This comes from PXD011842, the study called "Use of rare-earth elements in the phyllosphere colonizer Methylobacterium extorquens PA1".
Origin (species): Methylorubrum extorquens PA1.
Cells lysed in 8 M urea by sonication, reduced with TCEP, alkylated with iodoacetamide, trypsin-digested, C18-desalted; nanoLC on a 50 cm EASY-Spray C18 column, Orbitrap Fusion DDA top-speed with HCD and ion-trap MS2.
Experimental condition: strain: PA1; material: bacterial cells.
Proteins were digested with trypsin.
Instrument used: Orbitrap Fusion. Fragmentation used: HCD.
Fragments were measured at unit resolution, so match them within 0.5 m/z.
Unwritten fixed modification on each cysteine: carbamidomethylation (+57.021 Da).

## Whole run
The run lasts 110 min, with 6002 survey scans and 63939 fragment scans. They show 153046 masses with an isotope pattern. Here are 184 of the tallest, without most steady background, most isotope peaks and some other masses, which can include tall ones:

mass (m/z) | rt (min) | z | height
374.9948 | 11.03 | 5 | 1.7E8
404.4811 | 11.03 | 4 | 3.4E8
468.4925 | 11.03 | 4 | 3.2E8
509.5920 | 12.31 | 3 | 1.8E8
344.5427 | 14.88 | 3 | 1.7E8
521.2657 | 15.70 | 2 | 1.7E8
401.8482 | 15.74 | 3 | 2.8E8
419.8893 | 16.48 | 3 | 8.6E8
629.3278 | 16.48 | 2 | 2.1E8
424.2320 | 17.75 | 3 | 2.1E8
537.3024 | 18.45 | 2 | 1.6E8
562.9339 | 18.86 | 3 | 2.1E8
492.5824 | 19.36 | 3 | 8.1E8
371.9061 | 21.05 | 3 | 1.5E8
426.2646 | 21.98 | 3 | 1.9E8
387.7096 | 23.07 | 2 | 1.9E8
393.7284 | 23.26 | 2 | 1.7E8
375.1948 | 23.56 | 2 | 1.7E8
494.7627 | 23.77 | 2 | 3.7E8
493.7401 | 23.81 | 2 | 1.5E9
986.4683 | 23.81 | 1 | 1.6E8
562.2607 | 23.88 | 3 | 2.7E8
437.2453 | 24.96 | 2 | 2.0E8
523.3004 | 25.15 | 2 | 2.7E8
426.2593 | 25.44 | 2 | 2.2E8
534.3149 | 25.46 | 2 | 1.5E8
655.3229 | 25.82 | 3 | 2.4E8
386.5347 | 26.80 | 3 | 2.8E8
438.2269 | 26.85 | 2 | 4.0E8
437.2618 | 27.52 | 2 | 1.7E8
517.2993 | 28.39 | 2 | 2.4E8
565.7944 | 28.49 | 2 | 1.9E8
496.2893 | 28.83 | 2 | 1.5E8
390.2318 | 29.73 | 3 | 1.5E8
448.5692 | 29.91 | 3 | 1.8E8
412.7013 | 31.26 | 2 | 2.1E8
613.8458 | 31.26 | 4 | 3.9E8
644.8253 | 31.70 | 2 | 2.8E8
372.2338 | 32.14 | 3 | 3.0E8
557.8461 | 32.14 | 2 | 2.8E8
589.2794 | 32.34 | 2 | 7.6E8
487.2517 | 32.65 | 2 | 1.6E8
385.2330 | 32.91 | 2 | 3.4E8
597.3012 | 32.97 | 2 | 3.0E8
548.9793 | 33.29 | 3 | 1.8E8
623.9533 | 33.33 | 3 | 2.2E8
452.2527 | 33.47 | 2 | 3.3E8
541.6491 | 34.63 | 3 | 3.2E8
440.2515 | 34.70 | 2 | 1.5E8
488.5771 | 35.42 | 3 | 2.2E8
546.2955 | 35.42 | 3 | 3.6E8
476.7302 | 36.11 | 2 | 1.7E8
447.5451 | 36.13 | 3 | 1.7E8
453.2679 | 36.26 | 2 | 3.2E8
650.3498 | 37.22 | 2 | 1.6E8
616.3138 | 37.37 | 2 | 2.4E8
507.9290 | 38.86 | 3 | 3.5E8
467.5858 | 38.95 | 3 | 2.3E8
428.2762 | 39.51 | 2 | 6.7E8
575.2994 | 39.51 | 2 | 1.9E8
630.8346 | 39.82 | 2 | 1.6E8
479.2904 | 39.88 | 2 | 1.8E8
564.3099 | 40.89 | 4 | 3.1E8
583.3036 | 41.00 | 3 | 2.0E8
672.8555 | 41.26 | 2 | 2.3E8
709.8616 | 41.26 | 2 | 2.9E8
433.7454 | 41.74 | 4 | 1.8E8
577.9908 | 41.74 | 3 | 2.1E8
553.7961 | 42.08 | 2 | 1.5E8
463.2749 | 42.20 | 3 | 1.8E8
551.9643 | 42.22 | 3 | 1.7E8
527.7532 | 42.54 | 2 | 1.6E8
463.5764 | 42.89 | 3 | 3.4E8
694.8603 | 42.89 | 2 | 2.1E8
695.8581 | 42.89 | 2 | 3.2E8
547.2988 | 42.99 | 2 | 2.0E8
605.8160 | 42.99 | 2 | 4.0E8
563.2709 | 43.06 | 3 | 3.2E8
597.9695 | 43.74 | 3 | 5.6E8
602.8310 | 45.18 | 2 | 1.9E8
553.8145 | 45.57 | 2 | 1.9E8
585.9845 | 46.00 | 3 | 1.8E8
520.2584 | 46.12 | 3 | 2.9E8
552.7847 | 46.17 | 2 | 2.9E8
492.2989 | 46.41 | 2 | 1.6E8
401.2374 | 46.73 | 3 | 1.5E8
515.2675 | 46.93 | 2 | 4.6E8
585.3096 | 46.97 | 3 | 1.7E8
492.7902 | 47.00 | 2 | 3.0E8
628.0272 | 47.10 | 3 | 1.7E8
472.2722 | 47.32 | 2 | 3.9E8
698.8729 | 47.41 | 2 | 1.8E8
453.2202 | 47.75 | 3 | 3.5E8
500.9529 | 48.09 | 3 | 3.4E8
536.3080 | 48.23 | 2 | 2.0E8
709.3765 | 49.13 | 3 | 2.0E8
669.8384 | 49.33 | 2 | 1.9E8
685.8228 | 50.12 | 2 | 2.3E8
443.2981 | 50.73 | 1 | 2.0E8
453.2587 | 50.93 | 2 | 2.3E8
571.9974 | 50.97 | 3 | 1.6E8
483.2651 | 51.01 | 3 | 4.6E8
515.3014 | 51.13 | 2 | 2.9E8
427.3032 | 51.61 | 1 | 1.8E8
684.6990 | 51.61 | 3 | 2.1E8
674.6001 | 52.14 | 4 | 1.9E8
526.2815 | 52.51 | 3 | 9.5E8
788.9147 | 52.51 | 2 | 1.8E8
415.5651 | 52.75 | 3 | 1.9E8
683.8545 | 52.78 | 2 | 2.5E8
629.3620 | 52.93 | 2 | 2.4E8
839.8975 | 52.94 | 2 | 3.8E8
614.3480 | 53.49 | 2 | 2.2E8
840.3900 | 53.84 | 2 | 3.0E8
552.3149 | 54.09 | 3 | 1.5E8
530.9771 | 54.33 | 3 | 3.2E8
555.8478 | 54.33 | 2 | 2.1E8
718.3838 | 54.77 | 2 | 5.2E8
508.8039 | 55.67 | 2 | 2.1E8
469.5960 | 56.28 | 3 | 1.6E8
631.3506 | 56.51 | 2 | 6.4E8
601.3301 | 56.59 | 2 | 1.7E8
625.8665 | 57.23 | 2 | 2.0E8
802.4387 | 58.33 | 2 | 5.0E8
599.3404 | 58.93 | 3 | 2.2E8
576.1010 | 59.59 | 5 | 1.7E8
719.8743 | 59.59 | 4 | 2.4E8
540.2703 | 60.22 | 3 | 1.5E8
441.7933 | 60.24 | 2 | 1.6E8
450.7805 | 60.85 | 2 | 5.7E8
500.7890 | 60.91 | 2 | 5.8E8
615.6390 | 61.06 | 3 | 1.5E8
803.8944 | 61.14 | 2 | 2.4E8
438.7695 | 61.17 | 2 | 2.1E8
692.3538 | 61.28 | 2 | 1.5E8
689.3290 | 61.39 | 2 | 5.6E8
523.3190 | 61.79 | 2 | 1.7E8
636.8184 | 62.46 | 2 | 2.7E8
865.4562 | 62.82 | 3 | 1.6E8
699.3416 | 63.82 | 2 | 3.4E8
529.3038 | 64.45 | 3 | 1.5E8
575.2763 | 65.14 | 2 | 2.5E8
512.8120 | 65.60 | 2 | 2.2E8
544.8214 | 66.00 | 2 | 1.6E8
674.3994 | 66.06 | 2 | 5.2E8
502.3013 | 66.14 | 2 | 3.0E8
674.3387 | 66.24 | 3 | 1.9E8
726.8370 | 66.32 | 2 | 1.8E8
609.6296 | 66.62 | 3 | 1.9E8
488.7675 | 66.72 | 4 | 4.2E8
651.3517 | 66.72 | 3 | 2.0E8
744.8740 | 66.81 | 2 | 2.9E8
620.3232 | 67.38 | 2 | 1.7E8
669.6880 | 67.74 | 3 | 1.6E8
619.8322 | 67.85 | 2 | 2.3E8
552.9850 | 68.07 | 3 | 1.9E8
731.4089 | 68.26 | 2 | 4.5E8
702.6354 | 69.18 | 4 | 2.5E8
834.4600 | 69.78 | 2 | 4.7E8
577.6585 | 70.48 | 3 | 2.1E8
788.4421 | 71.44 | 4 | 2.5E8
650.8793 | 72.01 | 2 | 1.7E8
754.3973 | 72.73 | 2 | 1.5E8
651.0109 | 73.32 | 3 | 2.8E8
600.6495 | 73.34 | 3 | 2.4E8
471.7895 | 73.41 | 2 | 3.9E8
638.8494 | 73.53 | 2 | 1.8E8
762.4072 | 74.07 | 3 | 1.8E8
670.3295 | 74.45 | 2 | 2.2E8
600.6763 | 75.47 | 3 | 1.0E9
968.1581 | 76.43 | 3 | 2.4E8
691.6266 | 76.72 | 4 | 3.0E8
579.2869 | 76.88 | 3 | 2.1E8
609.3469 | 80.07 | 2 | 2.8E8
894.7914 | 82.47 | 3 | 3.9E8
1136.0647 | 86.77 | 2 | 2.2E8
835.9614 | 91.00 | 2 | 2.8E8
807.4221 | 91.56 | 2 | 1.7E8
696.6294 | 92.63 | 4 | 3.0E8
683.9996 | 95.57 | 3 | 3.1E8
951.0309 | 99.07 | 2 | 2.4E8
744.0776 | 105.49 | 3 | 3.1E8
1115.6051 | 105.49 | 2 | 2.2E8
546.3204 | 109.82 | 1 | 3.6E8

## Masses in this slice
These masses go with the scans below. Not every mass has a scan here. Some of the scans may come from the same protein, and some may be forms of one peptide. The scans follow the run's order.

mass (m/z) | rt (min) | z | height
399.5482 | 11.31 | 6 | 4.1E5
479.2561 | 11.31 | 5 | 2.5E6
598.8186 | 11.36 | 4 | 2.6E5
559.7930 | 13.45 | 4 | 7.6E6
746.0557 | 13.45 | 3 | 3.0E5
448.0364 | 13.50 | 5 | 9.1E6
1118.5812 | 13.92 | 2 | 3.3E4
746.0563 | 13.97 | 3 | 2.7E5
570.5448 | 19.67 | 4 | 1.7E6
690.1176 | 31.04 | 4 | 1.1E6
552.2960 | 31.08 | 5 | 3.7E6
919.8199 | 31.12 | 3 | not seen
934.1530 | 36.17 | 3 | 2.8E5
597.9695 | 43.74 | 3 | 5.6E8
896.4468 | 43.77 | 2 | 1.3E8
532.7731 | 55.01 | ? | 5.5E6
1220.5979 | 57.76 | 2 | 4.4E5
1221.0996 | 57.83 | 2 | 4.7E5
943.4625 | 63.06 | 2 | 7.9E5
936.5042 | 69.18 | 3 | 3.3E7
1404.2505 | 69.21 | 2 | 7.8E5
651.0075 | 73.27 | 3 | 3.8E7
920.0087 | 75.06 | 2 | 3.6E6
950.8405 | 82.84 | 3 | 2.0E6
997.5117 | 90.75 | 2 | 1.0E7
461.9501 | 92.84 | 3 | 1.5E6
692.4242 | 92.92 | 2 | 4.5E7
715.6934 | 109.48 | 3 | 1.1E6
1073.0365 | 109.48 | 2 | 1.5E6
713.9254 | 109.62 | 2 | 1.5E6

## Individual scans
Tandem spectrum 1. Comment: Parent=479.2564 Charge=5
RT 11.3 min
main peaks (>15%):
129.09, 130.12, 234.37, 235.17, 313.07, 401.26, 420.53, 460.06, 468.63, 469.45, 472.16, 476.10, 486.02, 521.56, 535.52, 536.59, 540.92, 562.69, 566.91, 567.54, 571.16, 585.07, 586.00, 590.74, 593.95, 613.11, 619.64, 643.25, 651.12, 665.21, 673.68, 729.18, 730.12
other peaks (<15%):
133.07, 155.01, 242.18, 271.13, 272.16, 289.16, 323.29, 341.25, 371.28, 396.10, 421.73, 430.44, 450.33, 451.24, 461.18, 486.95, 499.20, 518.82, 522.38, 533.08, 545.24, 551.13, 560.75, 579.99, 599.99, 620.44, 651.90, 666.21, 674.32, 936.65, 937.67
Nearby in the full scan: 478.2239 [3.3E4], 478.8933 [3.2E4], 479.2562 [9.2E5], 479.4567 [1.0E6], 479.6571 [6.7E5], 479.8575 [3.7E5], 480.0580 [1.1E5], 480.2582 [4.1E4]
Top hit: REDVERGQVVCKPGSVKPHSK (high, 99%)
Protein: Elongation factor Tu (tuf, A0AAX3WDS1, Methylorubrum extorquens)
Annotation: b10++ 585.07, b8++ 486.02, b9++ 535.52, y4+ 468.63, b12++ 729.18, p-H2O^5 476.10, y2+ 234.37, b3+ 401.26, y8++ 420.53, y11++ 613.11, y9+ 936.65, b16+++ 599.99, y4-H2O+ 450.33, y10++ 533.08, y9+ iso1 937.67, y3+ 371.28, b13+++ 518.82

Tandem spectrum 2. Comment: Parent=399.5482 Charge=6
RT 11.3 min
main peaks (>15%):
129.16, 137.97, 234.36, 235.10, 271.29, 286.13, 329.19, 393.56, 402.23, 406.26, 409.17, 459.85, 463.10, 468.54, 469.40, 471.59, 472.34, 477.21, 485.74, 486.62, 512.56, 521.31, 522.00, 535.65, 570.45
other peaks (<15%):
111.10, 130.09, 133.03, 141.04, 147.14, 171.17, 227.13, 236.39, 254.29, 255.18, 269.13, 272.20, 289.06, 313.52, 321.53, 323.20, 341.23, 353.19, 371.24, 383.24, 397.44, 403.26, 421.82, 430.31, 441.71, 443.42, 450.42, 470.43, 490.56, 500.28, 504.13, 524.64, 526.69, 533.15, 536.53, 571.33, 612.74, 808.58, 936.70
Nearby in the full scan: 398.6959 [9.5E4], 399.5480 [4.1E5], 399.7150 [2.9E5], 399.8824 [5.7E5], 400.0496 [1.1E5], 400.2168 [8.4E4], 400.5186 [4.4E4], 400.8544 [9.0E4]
The same neutral mass as scan 1, at another charge and at about the same time. The peaks in common include scan 1's b8++, b9++, y2+, y3+, y4+, y9+ and y10++.
Top hit: REDVERGQVVCKPGSVKPHSK (high, 99%)
Protein: Elongation factor Tu (tuf, A0AAX3WDS1, Methylorubrum extorquens)
Annotation: a1+ or y1-H2O+ 129.16, y4+ 468.54, b8++ 485.74, b6++ 393.56, b9++ 535.65, y2+ 234.36, b2+ 286.13, y4-H2O+ 450.42, y9+ 936.70, y3+ 371.24, y1+ 147.14, b2-NH3+ 269.13, b4+ 500.28, y10++ 533.15, y3-H2O+ 353.19

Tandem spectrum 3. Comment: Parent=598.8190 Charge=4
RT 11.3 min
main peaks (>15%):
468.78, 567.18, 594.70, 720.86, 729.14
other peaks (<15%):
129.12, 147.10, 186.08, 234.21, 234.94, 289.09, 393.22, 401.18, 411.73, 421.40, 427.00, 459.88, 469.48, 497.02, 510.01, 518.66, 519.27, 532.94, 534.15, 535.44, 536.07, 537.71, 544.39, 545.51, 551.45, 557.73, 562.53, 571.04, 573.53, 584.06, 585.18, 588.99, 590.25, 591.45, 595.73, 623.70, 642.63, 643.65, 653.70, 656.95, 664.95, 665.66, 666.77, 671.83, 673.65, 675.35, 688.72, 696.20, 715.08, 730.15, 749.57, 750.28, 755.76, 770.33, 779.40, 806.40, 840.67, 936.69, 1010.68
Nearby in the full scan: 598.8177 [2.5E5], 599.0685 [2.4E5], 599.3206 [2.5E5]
Same neutral mass as scan 1, in a different charge state and at about the same time. Recurring here: that scan's b3+, b9++, b10++, b12++, y2+ and y9+.
Top hit: REDVERGQVVCKPGSVKPHSK (high, 99%)
Protein: Elongation factor Tu (tuf, A0AAX3WDS1, Methylorubrum extorquens)
Annotation: p-H2O++++ 594.70, b12++ 729.14, y9++ 468.78, b11++ or y18+++ 664.95, b20+++ 749.57, b10++ 585.18, b3+ 401.18, y2+ 234.21, y9+ 936.69, y3++ 186.08, b9++ 535.44

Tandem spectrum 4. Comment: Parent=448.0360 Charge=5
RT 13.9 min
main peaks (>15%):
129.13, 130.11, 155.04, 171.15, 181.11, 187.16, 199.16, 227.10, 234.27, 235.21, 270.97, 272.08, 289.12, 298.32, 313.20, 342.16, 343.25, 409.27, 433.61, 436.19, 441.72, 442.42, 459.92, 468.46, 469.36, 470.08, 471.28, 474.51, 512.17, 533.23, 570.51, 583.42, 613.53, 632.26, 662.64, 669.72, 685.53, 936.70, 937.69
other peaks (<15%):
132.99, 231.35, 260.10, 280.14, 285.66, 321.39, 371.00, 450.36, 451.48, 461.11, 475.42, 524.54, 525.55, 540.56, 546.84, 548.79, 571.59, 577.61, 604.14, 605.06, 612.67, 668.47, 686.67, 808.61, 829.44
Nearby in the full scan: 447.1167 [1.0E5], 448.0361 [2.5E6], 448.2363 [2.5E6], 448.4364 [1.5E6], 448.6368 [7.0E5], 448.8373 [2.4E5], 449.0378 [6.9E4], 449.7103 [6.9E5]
Compared with scan 2, the neutral mass is about 156.10 Da lighter. Shared peaks include that scan's y2+, y4+, y9+ and y10++.
Top hit: EDVERGQVVCKPGSVKPHSK (high, 98%)
Protein: Elongation factor Tu (tuf, A0AAX3WDS1, Methylorubrum extorquens)
Annotation: y4+ 468.46, y1-H2O+ 129.13, y10++ 533.23, y9+ 936.70, y2+ 234.27, y9+ iso1 937.69, y12++ 662.64, y11+++ 409.27, b2-H2O+ 227.10, y4-H2O+ 450.36, b6-H2O+ or b18+++ 668.47

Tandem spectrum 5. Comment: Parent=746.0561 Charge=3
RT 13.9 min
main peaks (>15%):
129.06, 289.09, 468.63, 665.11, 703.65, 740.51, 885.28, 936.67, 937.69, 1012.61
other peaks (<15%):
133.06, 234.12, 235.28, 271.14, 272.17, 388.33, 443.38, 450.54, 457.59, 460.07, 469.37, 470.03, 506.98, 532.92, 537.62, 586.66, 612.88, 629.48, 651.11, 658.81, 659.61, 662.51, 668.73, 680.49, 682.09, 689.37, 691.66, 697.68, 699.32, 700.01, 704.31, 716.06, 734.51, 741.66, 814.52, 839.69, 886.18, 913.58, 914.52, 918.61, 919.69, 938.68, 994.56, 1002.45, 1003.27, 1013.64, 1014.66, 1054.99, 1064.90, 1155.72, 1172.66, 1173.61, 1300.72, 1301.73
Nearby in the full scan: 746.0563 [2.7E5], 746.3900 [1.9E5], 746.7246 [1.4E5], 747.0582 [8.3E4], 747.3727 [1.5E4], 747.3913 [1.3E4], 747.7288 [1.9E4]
Same neutral mass as scan 4, at another charge and at about the same time. Shared peaks include scan 4's y2+, y9+, y10++ and y12++.
Top hit: EDVERGQVVCKPGSVKPHSK (fairly high, 90%)
Protein: Elongation factor Tu (tuf, A0AAX3WDS1, Methylorubrum extorquens)
Annotation: p-H2O+++ 740.51, y9+ 936.67, y18+++ 665.11, b9+ 1012.61, y9+ iso1 937.69, b16++ 885.28, b10+ 1172.66, b9+ iso1 1013.64, b8+ 913.58, b18++ 1002.45, b10+ iso1 1173.61, b18+++ 668.73, b11+ 1300.72, y9-H2O+ 918.61, y10++ 532.92, b11++ 651.11, b8+ iso1 914.52, b11+ iso1 1301.73, b7+ 814.52, y2+ 234.12, y8+ 839.69, b9-H2O+ 994.56, y11++ 612.88, b5+ 629.48, y12++ 662.51, b9++ 506.98

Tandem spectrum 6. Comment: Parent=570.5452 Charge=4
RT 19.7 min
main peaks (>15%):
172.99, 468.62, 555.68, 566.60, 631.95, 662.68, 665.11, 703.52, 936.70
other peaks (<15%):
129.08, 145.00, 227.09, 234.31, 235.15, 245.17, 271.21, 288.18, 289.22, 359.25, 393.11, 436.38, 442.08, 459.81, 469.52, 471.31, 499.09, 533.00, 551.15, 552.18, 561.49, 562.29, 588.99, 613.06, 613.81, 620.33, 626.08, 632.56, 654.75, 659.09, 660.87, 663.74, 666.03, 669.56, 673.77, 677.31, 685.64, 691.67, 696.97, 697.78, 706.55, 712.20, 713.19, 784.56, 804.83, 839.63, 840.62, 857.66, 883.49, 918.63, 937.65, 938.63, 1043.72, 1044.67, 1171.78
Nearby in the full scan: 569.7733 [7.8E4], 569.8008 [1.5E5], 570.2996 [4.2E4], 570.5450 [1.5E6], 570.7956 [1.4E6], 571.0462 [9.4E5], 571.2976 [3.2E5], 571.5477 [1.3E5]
Against scan 5, this peptide measures about 43.01 Da heavier. Shared peaks include scan 5's y2+, y8+, y9+, y10++, y11++, y12++ and y18+++. Shifted by that mass: that scan's b7+ to 857.66.
Top hit: (carb)-EDVERGQVVCKPGSVKPHSK (medium, 80%)
Protein: Elongation factor Tu (tuf, A0AAX3WDS1, Methylorubrum extorquens), if the peptide is right
Annotation: y19+++ 703.52, y18+++ 665.11, y17+++ 631.95, b1+ 172.99, y12++ 662.68, y4+ 468.62, y9+ 936.70, a1+ or b2++ 145.00, y11++ 613.06, y16+++ 588.99, y10++ 533.00, y9+ iso1 937.65, b2+ 288.18, y2+ 234.31, b7+ 857.66, y8+ 839.63, y15++ 804.83, y9-H2O+ 918.63, a3+ 359.25

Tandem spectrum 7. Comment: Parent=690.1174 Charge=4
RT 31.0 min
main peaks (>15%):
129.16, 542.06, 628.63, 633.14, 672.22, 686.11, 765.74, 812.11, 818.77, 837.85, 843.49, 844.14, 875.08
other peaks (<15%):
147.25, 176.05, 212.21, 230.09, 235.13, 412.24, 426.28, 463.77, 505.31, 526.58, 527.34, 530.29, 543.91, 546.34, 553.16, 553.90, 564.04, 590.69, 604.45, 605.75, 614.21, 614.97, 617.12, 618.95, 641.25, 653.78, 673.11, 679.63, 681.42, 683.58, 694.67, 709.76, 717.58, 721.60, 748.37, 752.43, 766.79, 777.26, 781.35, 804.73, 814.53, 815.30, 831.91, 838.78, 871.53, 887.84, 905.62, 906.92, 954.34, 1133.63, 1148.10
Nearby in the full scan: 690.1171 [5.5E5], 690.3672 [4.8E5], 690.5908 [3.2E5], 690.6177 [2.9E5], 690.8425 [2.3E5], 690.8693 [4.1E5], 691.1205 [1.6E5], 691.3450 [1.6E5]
Top hit: TKPHCNIGTIGHVDHGKTSLTAAITK (high, 99%)
Protein: Elongation factor Tu (tuf, A0AAX3WDS1, Methylorubrum extorquens)
Annotation: y1-H2O+ 129.16, y24+++ 843.49, y16++ 818.77, y17++ 875.08, b14++ or y22+++ 765.74, y13++ 672.22, b21+++ 752.43, b2+ 230.09, y14++ 721.60, y19++ 954.34, y15+++ 527.34, b7++ 426.28, b11++ 590.69, y7+ 717.58, y9+ 905.62, y1+ 147.25, y6+ 604.45, b2-H2O+ 212.21

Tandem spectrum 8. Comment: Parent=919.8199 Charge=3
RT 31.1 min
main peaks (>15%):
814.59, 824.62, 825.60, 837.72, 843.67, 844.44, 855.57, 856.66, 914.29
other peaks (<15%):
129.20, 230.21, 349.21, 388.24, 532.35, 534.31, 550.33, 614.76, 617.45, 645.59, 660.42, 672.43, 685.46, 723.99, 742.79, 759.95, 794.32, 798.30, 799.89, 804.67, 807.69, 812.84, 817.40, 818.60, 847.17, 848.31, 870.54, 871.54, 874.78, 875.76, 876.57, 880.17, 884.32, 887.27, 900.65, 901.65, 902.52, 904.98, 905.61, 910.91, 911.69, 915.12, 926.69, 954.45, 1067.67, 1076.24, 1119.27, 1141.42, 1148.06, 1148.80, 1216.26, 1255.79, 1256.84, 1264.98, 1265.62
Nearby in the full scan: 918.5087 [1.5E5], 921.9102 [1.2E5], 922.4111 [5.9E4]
The same neutral mass as scan 7, at another charge and at about the same time. Shared peaks include scan 7's b2+, y9+, y16++ and y24+++.
Top hit: TKPHCNIGTIGHVDHGKTSLTAAITK (fairly high, 90%)
Protein: Elongation factor Tu (tuf, A0AAX3WDS1, Methylorubrum extorquens)
Annotation: y24+++ 843.67, b24+++ or y24-H2O+++ 837.72, b23+++ 799.89, y24++ 1264.98, y22++ 1148.06, y16++ 818.60, y12++ 614.76, y1-H2O+ 129.20, y21++ 1067.67, b24++ or y24-H2O++ 1255.79, y8+ 804.67, b2+ 230.21, y9+ 905.61, y23++ 1216.26

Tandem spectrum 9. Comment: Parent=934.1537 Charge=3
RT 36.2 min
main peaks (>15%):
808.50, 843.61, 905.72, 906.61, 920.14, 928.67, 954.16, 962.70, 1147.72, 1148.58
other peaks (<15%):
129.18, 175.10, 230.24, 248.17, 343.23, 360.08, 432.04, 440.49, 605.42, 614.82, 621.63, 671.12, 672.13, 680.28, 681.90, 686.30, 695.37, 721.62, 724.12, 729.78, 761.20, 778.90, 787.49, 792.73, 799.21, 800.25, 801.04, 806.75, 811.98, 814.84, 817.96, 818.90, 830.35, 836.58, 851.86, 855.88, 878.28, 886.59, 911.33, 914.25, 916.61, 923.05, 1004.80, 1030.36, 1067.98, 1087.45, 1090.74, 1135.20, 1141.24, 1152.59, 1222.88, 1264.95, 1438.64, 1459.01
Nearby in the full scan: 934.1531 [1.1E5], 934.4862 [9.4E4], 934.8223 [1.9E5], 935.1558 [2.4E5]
Top hit: no reliable match

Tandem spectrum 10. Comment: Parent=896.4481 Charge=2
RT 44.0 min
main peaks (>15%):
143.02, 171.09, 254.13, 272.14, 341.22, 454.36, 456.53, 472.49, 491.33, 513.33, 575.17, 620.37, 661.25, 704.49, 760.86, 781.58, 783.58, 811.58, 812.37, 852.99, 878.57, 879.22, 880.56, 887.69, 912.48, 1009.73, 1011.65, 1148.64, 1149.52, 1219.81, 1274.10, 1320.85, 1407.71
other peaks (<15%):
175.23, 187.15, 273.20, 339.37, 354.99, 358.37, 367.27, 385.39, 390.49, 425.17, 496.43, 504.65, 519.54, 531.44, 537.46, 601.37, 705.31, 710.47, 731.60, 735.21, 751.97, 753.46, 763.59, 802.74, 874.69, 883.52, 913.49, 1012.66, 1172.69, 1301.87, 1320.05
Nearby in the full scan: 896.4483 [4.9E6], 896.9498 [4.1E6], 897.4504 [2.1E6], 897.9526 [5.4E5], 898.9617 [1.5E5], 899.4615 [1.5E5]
Top hit: GITISTAHVEYETTNR (high, 99%)
Protein: Elongation factor Tu (tuf, A0AAX3WDS1, Methylorubrum extorquens)
Annotation: y9+ 1148.64, y12+ 1407.71, y12++ 704.49, y8+ 1011.65, y7+ 912.48, y14++ 811.58, b3+ 272.14, p-H2O++ 887.69, y10+ 1219.81, y11+ 1320.85, y4+ 491.33, b3-H2O+ 254.13, y6+ 783.58, y13++ 760.86, y9++ 575.17, b9+ 880.56, a2+ 143.02, y5+ 620.37, y9+ iso1 1149.52, b10+ 1009.73, b5+ 472.49, b8+ 781.58, b2+ 171.09, b5-H2O+ 454.36, b4-H2O+ 367.27, y3+ 390.49, b12+ 1301.87, a8+ 753.46, y8+ iso1 1012.66, y7+ iso1 913.49, b8-H2O+ 763.59, b4+ 385.39, y1+ 175.23, b11+ 1172.69, y10-H2O++ 601.37

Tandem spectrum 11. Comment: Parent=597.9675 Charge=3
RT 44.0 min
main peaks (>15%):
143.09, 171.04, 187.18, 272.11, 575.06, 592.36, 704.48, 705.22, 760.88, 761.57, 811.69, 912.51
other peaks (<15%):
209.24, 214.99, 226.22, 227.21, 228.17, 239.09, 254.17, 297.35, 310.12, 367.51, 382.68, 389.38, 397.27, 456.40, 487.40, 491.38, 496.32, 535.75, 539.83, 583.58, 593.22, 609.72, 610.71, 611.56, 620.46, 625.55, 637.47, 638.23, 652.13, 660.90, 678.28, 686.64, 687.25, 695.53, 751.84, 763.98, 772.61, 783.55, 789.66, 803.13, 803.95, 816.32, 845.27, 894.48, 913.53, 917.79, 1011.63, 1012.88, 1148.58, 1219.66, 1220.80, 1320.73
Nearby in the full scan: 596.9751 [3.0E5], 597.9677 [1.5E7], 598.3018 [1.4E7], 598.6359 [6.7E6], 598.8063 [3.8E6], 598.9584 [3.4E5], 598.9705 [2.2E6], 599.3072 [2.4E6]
Same neutral mass as scan 10, at another charge and at about the same time. The peaks in common include that scan's y8+, y9+, y9++, y10+, y11+, y12++, y13++ and y14++.
Top hit: GITISTAHVEYETTNR (high, 99%)
Protein: Elongation factor Tu (tuf, A0AAX3WDS1, Methylorubrum extorquens)
Annotation: y12++ 704.48, a2+ 143.09, y14++ 811.69, y13++ 760.88, y9++ 575.06, y7+ 912.51, b3+ 272.11, b2+ 171.04, p-H2O+++ 592.36, y9+ 1148.58, y8+ 1011.63, b3-H2O+ 254.17, y11++ 660.90, y14-H2O+++ or y14-NH3+++ 535.75, y6+ 783.55, y4+ 491.38, y5+ 620.46, y7+ iso1 913.53, y7-H2O+ 894.48, y11+ 1320.73, y10+ 1219.66

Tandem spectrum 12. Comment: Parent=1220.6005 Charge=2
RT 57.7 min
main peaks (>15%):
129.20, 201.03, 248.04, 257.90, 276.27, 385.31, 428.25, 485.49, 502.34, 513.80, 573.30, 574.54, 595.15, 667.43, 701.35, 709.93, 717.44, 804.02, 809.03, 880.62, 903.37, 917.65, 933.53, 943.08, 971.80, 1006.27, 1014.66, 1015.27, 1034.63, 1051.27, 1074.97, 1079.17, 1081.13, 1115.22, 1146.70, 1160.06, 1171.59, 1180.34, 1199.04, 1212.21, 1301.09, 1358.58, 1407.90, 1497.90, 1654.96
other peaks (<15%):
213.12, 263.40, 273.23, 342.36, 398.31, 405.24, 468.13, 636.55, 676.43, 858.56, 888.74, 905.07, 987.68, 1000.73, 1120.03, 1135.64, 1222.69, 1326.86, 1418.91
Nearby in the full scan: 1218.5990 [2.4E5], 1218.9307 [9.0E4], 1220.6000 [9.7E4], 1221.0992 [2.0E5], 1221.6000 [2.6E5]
Top hit: VLAESGGATFTAYDQIDKAPEEK (high, 99%)
Protein: Elongation factor Tu (tuf, A0AAX3WDS1, Methylorubrum extorquens)
Annotation: y4+ 502.34, y5+ 573.30, b10+ 933.53, y6+ 701.35, y20++ 1079.17, y19++ 1014.66, a4+ 385.31, b11+ 1034.63, b8-H2O+ 667.43, y14+ 1654.96, y1-H2O+ 129.20, y2+ 276.27, b2+ 213.12, y3+ 405.24

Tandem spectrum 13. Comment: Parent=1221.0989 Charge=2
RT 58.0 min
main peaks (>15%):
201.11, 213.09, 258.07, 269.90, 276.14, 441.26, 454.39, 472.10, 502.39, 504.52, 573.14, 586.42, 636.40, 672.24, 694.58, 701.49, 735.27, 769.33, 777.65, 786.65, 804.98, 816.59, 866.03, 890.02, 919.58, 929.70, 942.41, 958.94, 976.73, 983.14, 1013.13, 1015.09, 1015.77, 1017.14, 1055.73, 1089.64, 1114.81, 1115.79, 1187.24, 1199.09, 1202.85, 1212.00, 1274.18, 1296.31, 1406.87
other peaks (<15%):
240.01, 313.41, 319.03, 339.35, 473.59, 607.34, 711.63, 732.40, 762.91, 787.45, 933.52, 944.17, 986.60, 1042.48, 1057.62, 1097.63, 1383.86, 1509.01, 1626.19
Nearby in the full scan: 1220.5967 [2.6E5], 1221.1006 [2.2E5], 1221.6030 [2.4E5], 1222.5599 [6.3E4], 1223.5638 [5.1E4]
Top hit: VLAESGGATFTAYDQIDKAPEEK with an M+1 precursor (high, 99%)
Protein: Elongation factor Tu (tuf, A0AAX3WDS1, Methylorubrum extorquens)
Annotation: y4+ 502.39, y5+ 573.14, p-H2O++ 1212.00, y21++ 1114.81, b2+ 213.09, b9+ 786.65, y2+ 276.14, y8+ 929.70, a7+ 586.42, y6+ 701.49, y7+ 816.59, y12+ 1406.87, b10+ 933.52, y9+ 1057.62, b14+ 1383.86

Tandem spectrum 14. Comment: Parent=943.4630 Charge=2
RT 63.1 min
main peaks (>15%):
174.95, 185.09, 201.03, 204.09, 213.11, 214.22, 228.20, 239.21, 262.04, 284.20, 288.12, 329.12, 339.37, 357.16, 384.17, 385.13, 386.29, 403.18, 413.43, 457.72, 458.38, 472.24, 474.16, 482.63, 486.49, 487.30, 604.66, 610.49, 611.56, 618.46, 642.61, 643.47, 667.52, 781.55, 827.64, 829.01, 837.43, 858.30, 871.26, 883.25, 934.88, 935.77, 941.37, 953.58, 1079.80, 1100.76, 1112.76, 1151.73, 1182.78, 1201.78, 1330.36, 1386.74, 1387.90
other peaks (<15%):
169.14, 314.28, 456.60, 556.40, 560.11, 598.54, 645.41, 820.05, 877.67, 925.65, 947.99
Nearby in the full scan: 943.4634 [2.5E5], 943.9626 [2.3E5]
Top hit: VLAESGGATFTAYDQIDK (high, 99%)
Protein: Elongation factor Tu (tuf, A0AAX3WDS1, Methylorubrum extorquens)
Annotation: p-H2O++ 934.88, b2+ 213.11, a2+ 185.09, b3+ 284.20, y10+ 1201.78, y2+ 262.04, y16++ 837.43, y9+ 1100.76, b8-H2O+ 667.52, y5+ 618.46, y13+ 1386.74, y6+ 781.55, y8+ 953.58, b4+ 413.43, a5+ 472.24

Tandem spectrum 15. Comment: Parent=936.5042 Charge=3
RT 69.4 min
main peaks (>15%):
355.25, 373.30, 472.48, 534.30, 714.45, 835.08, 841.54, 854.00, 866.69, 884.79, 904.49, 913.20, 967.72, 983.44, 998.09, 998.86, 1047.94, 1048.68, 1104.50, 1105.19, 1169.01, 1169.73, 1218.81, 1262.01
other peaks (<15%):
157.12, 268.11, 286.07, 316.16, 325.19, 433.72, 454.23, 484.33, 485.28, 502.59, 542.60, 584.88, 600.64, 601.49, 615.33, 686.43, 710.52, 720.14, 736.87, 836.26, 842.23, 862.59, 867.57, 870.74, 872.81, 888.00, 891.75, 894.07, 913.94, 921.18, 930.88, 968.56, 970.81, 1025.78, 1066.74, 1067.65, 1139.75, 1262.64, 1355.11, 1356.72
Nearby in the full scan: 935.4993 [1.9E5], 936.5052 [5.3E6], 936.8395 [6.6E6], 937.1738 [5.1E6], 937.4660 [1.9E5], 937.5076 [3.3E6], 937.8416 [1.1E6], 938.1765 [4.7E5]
Top hit: VGESVEIVGIRPTTTTTVTGVEMFRK (high, 99%)
Protein: Elongation factor Tu (tuf, A0AAX3WDS1, Methylorubrum extorquens)
Annotation: y21++ 1169.01, y19++ 1047.94, y18++ 998.09, y20++ 1104.50, y23++ 1262.01, b7+ 714.45, y16++ 913.20, b22-H2O++ 1105.19, y7+ 866.69, y9-H2O+ 1048.68, y8+ 967.72, y24+++ 884.79, b4+ 373.30, y15++ 835.08, b5+ 472.48, b4-H2O+ 355.25, y8+ iso1 968.56, b6+ 601.49, b11+ 1139.75, b2+ 157.12, b17-H2O++ 862.59, y25++ 1355.11, y5+ 710.52, y9+ 1066.74, p-H2O+++ 930.88, b5-H2O+ 454.23, y7+ iso1 867.57, y20+++ 736.87, b9+ 870.74, y8++ 484.33, b14++ 720.14, a7+ 686.43, b18++ 921.18

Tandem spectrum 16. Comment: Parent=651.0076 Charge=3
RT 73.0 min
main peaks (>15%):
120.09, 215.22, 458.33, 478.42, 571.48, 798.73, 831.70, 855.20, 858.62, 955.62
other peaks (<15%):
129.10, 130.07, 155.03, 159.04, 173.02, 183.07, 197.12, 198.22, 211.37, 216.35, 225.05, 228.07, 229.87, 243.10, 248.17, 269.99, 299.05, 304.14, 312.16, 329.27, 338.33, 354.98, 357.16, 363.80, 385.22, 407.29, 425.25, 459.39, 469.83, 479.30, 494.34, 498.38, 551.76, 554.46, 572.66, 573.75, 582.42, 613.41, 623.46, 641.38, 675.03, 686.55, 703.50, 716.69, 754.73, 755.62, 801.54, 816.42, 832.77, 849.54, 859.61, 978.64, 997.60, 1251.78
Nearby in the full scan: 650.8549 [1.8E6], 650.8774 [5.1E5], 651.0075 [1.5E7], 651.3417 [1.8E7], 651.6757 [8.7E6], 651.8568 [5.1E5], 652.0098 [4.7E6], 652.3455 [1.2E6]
Top hit: ELLSKYDFPGDDIPITK (high, 99%)
Protein: Elongation factor Tu (tuf, A0AAX3WDS1, Methylorubrum extorquens)
Annotation: y9++ 478.42, y4+ 458.33, a2+ 215.22, y8+ 858.62, Imm-F 120.09, y5+ or b5+ 571.48, y15++ 855.20, y9+ 955.62, y14++ 798.73, b7-H2O+ 831.70, b2+ 243.10, y7+ 801.54, y2+ 248.17, y6+ 686.55, y13++ 754.73, b5-NH3+ or y5-NH3+ 554.46, b8-H2O+ 978.64, y1-H2O+ 129.10, y4+ iso1 459.39, y8+ iso1 859.61, b7+ 849.54, b7-H2O+ iso1 832.77, y4++ 229.87, b3-H2O+ 338.33

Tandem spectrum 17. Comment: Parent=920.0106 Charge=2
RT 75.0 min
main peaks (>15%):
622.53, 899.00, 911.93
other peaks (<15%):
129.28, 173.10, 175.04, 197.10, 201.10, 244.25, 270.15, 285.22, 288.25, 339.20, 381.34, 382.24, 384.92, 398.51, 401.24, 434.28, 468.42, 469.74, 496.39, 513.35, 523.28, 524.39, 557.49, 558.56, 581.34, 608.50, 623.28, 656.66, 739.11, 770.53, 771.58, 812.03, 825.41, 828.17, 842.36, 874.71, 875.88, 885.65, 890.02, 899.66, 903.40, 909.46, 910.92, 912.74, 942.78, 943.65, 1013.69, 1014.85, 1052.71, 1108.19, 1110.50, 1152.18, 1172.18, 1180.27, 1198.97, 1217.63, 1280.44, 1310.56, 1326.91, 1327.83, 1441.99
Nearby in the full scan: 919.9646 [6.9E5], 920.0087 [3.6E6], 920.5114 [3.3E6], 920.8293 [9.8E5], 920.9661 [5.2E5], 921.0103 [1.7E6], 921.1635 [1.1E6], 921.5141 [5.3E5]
Top hit: (carb)-KLLDQGQAGDNVGVLLR (medium, 80%)
Protein: Elongation factor Tu (tuf, A0AAX3WDS1, Methylorubrum extorquens), if the peptide is right
Annotation: p-NH3++ 911.93, y9+ 942.78, y7+ 770.53, y12+ 1198.97, b4-NH3+ 496.39, y10+ 1013.69, y3+ 401.24, b4+ 513.35, y5+ 557.49, y13+ 1326.91, y9+ iso1 943.65, b3-NH3+ 381.34, b2+ 285.22, y14+ 1441.99, b3+ 398.51, b10-NH3+ 1052.71, y6+ 656.66, y1+ 175.04, y2+ 288.25, y8+ 885.65

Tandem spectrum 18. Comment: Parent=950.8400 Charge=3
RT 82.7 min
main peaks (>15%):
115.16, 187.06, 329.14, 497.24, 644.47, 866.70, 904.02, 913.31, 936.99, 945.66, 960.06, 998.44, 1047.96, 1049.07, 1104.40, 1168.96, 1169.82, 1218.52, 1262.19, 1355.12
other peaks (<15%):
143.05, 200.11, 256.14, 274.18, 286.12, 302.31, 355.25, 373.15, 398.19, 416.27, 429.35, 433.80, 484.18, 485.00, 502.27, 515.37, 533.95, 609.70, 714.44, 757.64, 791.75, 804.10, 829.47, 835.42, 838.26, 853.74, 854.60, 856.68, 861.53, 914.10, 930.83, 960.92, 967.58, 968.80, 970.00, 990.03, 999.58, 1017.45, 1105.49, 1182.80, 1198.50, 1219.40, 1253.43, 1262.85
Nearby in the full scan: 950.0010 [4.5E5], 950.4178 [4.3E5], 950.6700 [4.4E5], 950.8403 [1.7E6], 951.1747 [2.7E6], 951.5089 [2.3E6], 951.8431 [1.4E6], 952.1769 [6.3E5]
Against scan 15, the neutral mass is about 43.01 Da heavier. Recurring here: scan 15's y7+, y8+, y8++, y18++, y19++, y20++, y21++ and y25++. Moved by the same mass: that scan's b2+ to 200.11, b4+ to 416.27, b5+ to 515.37, b6+ to 644.47, b7+ to 757.64.
Top hit: (carb)-VGESVEIVGIRPTTTTTVTGVEMFRK (fairly high, 85%)
Protein: Elongation factor Tu (tuf, A0AAX3WDS1, Methylorubrum extorquens)
Annotation: y18++ 998.44, y21++ 1168.96, y19++ 1047.96, y20++ 1104.40, y22++ 1218.52, b5-H2O+ 497.24, y25++ 1355.12, y16++ or b9+ 913.31, b6+ 644.47, y7+ 866.70, b3+ 329.14, a1+ 115.16, b1+ 143.05, b4-H2O+ 398.19, y17++ 970.00, y8+ 967.58, b2+ 200.11, b7+ 757.64, y8++ 484.18, b11+ 1182.80, b12-NH3+ 1262.85, b4+ 416.27, y9++ 533.95, y7++ 433.80, y2-NH3+ 286.12, b8+ 856.68, b5+ 515.37

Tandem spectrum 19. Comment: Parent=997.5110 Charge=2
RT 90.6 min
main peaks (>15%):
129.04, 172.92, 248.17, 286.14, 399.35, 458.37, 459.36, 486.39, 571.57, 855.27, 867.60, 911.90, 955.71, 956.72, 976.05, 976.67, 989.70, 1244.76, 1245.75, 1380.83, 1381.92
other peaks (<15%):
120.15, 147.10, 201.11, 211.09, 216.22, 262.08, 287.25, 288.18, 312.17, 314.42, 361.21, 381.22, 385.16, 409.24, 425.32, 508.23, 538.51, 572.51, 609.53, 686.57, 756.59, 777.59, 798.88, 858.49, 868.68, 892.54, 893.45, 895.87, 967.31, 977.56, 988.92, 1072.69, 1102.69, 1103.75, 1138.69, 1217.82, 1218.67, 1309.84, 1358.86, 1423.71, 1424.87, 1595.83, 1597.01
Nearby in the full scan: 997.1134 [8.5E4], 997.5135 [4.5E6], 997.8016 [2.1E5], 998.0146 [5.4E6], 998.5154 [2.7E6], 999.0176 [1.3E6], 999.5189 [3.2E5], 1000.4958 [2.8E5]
Compared with scan 16, the neutral mass is about 43.01 Da heavier. Recurring here: that scan's y2+, y4+, y6+, y8+, y9+, y14++ and y15++. Shifted by that mass: scan 16's b2+ to 286.14, b7+ to 892.54.
Top hit: (carb)-ELLSKYDFPGDDIPITK (fairly high, 90%)
Protein: Elongation factor Tu (tuf, A0AAX3WDS1, Methylorubrum extorquens)
Annotation: y4+ 458.37, b2+ 286.14, y5+ 571.57, y9+ 955.71, y2+ 248.17, y9+ iso1 956.72, y16++ 911.90, y12+ iso1 1381.92, y12+ 1380.83, y4+ iso1 459.36, b4+ 486.39, b3+ 399.35, y15++ 855.27, y14++ 798.88, p-H2O++ 988.92, y11+ 1217.82, y3+ 361.21, y10+ 1102.69, b7+ 892.54, y6+ 686.57, y14+ 1595.83, b7+ iso1 893.45, Imm-F 120.15, y5+ iso1 572.51, y8+ 858.49, b3-H2O+ 381.22, y11++ 609.53, y11+ iso1 1218.67, y14+ iso1 1597.01, b12+ 1423.71, y1+ 147.10, b6+ 777.59

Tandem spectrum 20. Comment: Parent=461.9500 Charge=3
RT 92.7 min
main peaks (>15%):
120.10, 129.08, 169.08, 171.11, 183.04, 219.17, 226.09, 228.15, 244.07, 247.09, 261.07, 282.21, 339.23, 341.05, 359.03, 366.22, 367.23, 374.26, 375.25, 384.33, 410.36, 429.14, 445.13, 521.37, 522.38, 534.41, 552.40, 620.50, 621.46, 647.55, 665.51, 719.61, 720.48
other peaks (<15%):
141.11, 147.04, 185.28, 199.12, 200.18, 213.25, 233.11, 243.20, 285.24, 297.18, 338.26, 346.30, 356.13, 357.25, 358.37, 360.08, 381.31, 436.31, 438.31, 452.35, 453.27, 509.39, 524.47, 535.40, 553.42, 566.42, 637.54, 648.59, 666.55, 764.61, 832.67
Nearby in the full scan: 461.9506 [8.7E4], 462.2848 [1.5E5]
Top hit: QVGVPALVVFLNK (high, 99%)
Protein: Elongation factor Tu (tuf, A0AAX3WDS1, Methylorubrum extorquens)
Annotation: y4+ 521.37, y5+ 620.50, y2+ or y4++ 261.07, b4+ 384.33, b6+ 552.40, y3+ 374.26, b7+ 665.51, y6+ 719.61, y5+ iso1 621.46, y4+ iso1 522.38, b6-H2O+ 534.41, Imm-F 120.10, y6+ iso1 720.48, b2+ 228.15, y3+ iso1 375.25, a2+ 200.18, b3+ 285.24, b7+ iso1 666.55, b8+ 764.61, b6+ iso1 553.42, y7+ 832.67, y8++ 452.35, y2-H2O+ 243.20

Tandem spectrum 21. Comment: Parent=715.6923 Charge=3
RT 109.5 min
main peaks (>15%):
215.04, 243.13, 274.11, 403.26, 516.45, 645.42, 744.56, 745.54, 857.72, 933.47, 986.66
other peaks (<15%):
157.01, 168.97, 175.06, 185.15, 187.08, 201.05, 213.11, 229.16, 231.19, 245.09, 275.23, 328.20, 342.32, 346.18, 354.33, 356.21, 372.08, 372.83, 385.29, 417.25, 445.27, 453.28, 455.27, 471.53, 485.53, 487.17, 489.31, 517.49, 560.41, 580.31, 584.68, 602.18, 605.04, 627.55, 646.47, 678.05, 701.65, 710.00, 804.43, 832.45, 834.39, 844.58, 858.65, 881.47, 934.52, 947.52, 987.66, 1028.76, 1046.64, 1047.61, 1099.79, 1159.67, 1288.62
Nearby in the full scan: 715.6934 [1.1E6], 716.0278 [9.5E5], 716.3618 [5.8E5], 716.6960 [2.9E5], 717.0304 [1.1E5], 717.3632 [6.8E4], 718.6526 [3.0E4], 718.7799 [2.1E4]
Top hit: VDMVDDEELLELVELEVR (high, 99%)
Protein: Elongation factor Tu (tuf, A0AAX3WDS1, Methylorubrum extorquens)
Annotation: y5+ 645.42, y6+ 744.56, y4+ 516.45, y3+ 403.26, y2+ 274.11, y7+ 857.72, b2+ 215.04, b8+ 933.47, y6+ iso1 745.54, y8+ 986.66, b3+ 346.18, y5+ iso1 646.47, y1+ 175.06, b9+ 1046.64, p-H2O+++ 710.00, y5-H2O+ 627.55, b4+ 445.27, b10++ 580.31, b3-H2O+ 328.20, b11+ 1288.62, b9+ iso1 1047.61, y8+ iso1 987.66, b7+ 804.43, y4+ iso1 517.49, y7+ iso1 858.65, y3-H2O+ 385.29, b10+ 1159.67, y9+ 1099.79, b5+ 560.41, a2+ 187.08, b8+ iso1 934.52

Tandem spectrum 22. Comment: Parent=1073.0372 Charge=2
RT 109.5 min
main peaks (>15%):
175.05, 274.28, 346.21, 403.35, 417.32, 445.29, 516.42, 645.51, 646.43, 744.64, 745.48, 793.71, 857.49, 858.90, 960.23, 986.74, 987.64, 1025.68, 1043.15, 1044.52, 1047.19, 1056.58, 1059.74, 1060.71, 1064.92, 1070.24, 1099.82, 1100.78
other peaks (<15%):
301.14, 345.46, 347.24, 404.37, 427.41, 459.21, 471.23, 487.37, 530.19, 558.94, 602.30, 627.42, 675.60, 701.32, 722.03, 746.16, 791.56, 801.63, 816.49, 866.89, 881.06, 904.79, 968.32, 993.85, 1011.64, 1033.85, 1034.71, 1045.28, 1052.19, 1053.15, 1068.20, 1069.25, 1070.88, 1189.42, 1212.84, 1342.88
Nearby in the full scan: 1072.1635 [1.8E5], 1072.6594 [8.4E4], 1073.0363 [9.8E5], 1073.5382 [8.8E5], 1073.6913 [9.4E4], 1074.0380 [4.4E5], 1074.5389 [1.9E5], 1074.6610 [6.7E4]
The same neutral mass as scan 21, at another charge and at about the same time. Recurring here: scan 21's y2+, y3+, y4+, y5+, y6+, y7+, y8+ and y9+.
Top hit: VDMVDDEELLELVELEVR (high, 99%)
Protein: Elongation factor Tu (tuf, A0AAX3WDS1, Methylorubrum extorquens)
Annotation: y5+ 645.51, b3+ 346.21, y3+ 403.35, y4+ 516.42, y7+ 857.49, y8+ 986.74, y2+ 274.28, y6+ 744.64, y9+ 1099.82, a4+ 417.32, y5+ iso1 646.43, y1+ 175.05, y6+ iso1 745.48, y8+ iso1 987.64, b4+ 445.29, y13++ 793.71, y10+ 1212.84, y5-H2O+ 627.42, b4-H2O+ 427.41, b6+ 675.60, y3+ iso1 404.37

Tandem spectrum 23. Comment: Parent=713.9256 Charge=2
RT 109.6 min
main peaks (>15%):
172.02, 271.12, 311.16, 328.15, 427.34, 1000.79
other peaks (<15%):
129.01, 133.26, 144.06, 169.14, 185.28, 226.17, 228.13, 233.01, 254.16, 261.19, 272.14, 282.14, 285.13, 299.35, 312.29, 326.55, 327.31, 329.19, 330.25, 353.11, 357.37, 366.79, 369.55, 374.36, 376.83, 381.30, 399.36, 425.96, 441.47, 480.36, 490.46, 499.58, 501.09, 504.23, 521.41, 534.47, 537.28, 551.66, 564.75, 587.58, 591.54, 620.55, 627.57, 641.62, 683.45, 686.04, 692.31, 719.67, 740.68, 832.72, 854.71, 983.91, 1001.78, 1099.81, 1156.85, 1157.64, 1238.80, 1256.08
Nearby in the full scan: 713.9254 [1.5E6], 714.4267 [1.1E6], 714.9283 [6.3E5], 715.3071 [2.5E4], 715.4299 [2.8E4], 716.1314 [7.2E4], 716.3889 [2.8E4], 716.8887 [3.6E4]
Against scan 20, the neutral mass is about 43.01 Da heavier. The peaks in common include scan 20's y3+, y4+, y5+, y6+ and y7+. Shifted by that mass: that scan's b2+ to 271.12, b3+ to 328.15, b4+ to 427.34.
Top hit: (carb)-QVGVPALVVFLNK (fairly high, 90%)
Protein: Elongation factor Tu (tuf, A0AAX3WDS1, Methylorubrum extorquens)
Annotation: b3+ 328.15, y9+ 1000.79, b1+ 172.02, b2+ 271.12, b3-NH3+ 311.16, b4+ 427.34, y9++ 501.09, y4+ 521.41, b2-NH3+ 254.16, a1+ 144.06, y9+ iso1 1001.78, y5+ 620.55, y11+ 1156.85, a4+ 399.36, y2+ 261.19, y6+ 719.67, y3+ 374.36, y10+ 1099.81, y7+ 832.72, y12-NH3+ 1238.80, y4-NH3+ 504.23

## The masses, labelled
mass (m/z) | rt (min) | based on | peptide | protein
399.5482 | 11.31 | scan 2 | REDVERGQVVCKPGSVKPHSK | tuf
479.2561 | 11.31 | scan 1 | REDVERGQVVCKPGSVKPHSK | tuf
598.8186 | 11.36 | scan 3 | REDVERGQVVCKPGSVKPHSK | tuf
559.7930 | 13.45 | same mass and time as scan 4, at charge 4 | EDVERGQVVCKPGSVKPHSK | tuf
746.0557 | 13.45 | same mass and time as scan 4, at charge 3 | EDVERGQVVCKPGSVKPHSK | tuf
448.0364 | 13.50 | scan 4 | EDVERGQVVCKPGSVKPHSK | tuf
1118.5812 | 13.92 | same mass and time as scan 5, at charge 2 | EDVERGQVVCKPGSVKPHSK | tuf
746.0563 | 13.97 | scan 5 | EDVERGQVVCKPGSVKPHSK | tuf
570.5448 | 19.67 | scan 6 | (carb)-EDVERGQVVCKPGSVKPHSK (uncertain) | tuf, if the peptide is right
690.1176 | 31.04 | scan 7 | TKPHCNIGTIGHVDHGKTSLTAAITK | tuf
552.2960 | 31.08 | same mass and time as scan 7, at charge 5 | TKPHCNIGTIGHVDHGKTSLTAAITK | tuf
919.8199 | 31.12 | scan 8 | TKPHCNIGTIGHVDHGKTSLTAAITK | tuf
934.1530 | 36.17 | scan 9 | no label | -
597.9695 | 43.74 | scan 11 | GITISTAHVEYETTNR | tuf
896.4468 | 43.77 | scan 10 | GITISTAHVEYETTNR | tuf
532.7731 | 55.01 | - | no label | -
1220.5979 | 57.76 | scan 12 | VLAESGGATFTAYDQIDKAPEEK | tuf
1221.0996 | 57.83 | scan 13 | VLAESGGATFTAYDQIDKAPEEK with an M+1 precursor | tuf
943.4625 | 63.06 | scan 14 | VLAESGGATFTAYDQIDK | tuf
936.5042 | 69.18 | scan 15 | VGESVEIVGIRPTTTTTVTGVEMFRK | tuf
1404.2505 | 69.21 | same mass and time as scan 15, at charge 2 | VGESVEIVGIRPTTTTTVTGVEMFRK | tuf
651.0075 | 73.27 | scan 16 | ELLSKYDFPGDDIPITK | tuf
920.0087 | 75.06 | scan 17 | (carb)-KLLDQGQAGDNVGVLLR (uncertain) | tuf, if the peptide is right
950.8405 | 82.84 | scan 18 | (carb)-VGESVEIVGIRPTTTTTVTGVEMFRK | tuf
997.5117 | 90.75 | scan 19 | (carb)-ELLSKYDFPGDDIPITK | tuf
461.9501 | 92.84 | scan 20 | QVGVPALVVFLNK | tuf
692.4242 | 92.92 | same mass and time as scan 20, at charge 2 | QVGVPALVVFLNK | tuf
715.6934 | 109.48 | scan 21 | VDMVDDEELLELVELEVR | tuf
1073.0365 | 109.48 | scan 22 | VDMVDDEELLELVELEVR | tuf
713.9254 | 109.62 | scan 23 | (carb)-QVGVPALVVFLNK | tuf

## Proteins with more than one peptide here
- Scans 1, 2, 3, 4, 5, 7, 8, 10, 11, 12, 13, 14, 15, 16, 18, 19, 20, 21, 22 and 23: 10 peptides of Elongation factor Tu (tuf, A0AAX3WDS1, Methylorubrum extorquens). These scans cover residues 9-57, 60-75, 125-172, 241-266 and 286-306 of its 396 residues. Scans 6 and 17 may belong here too.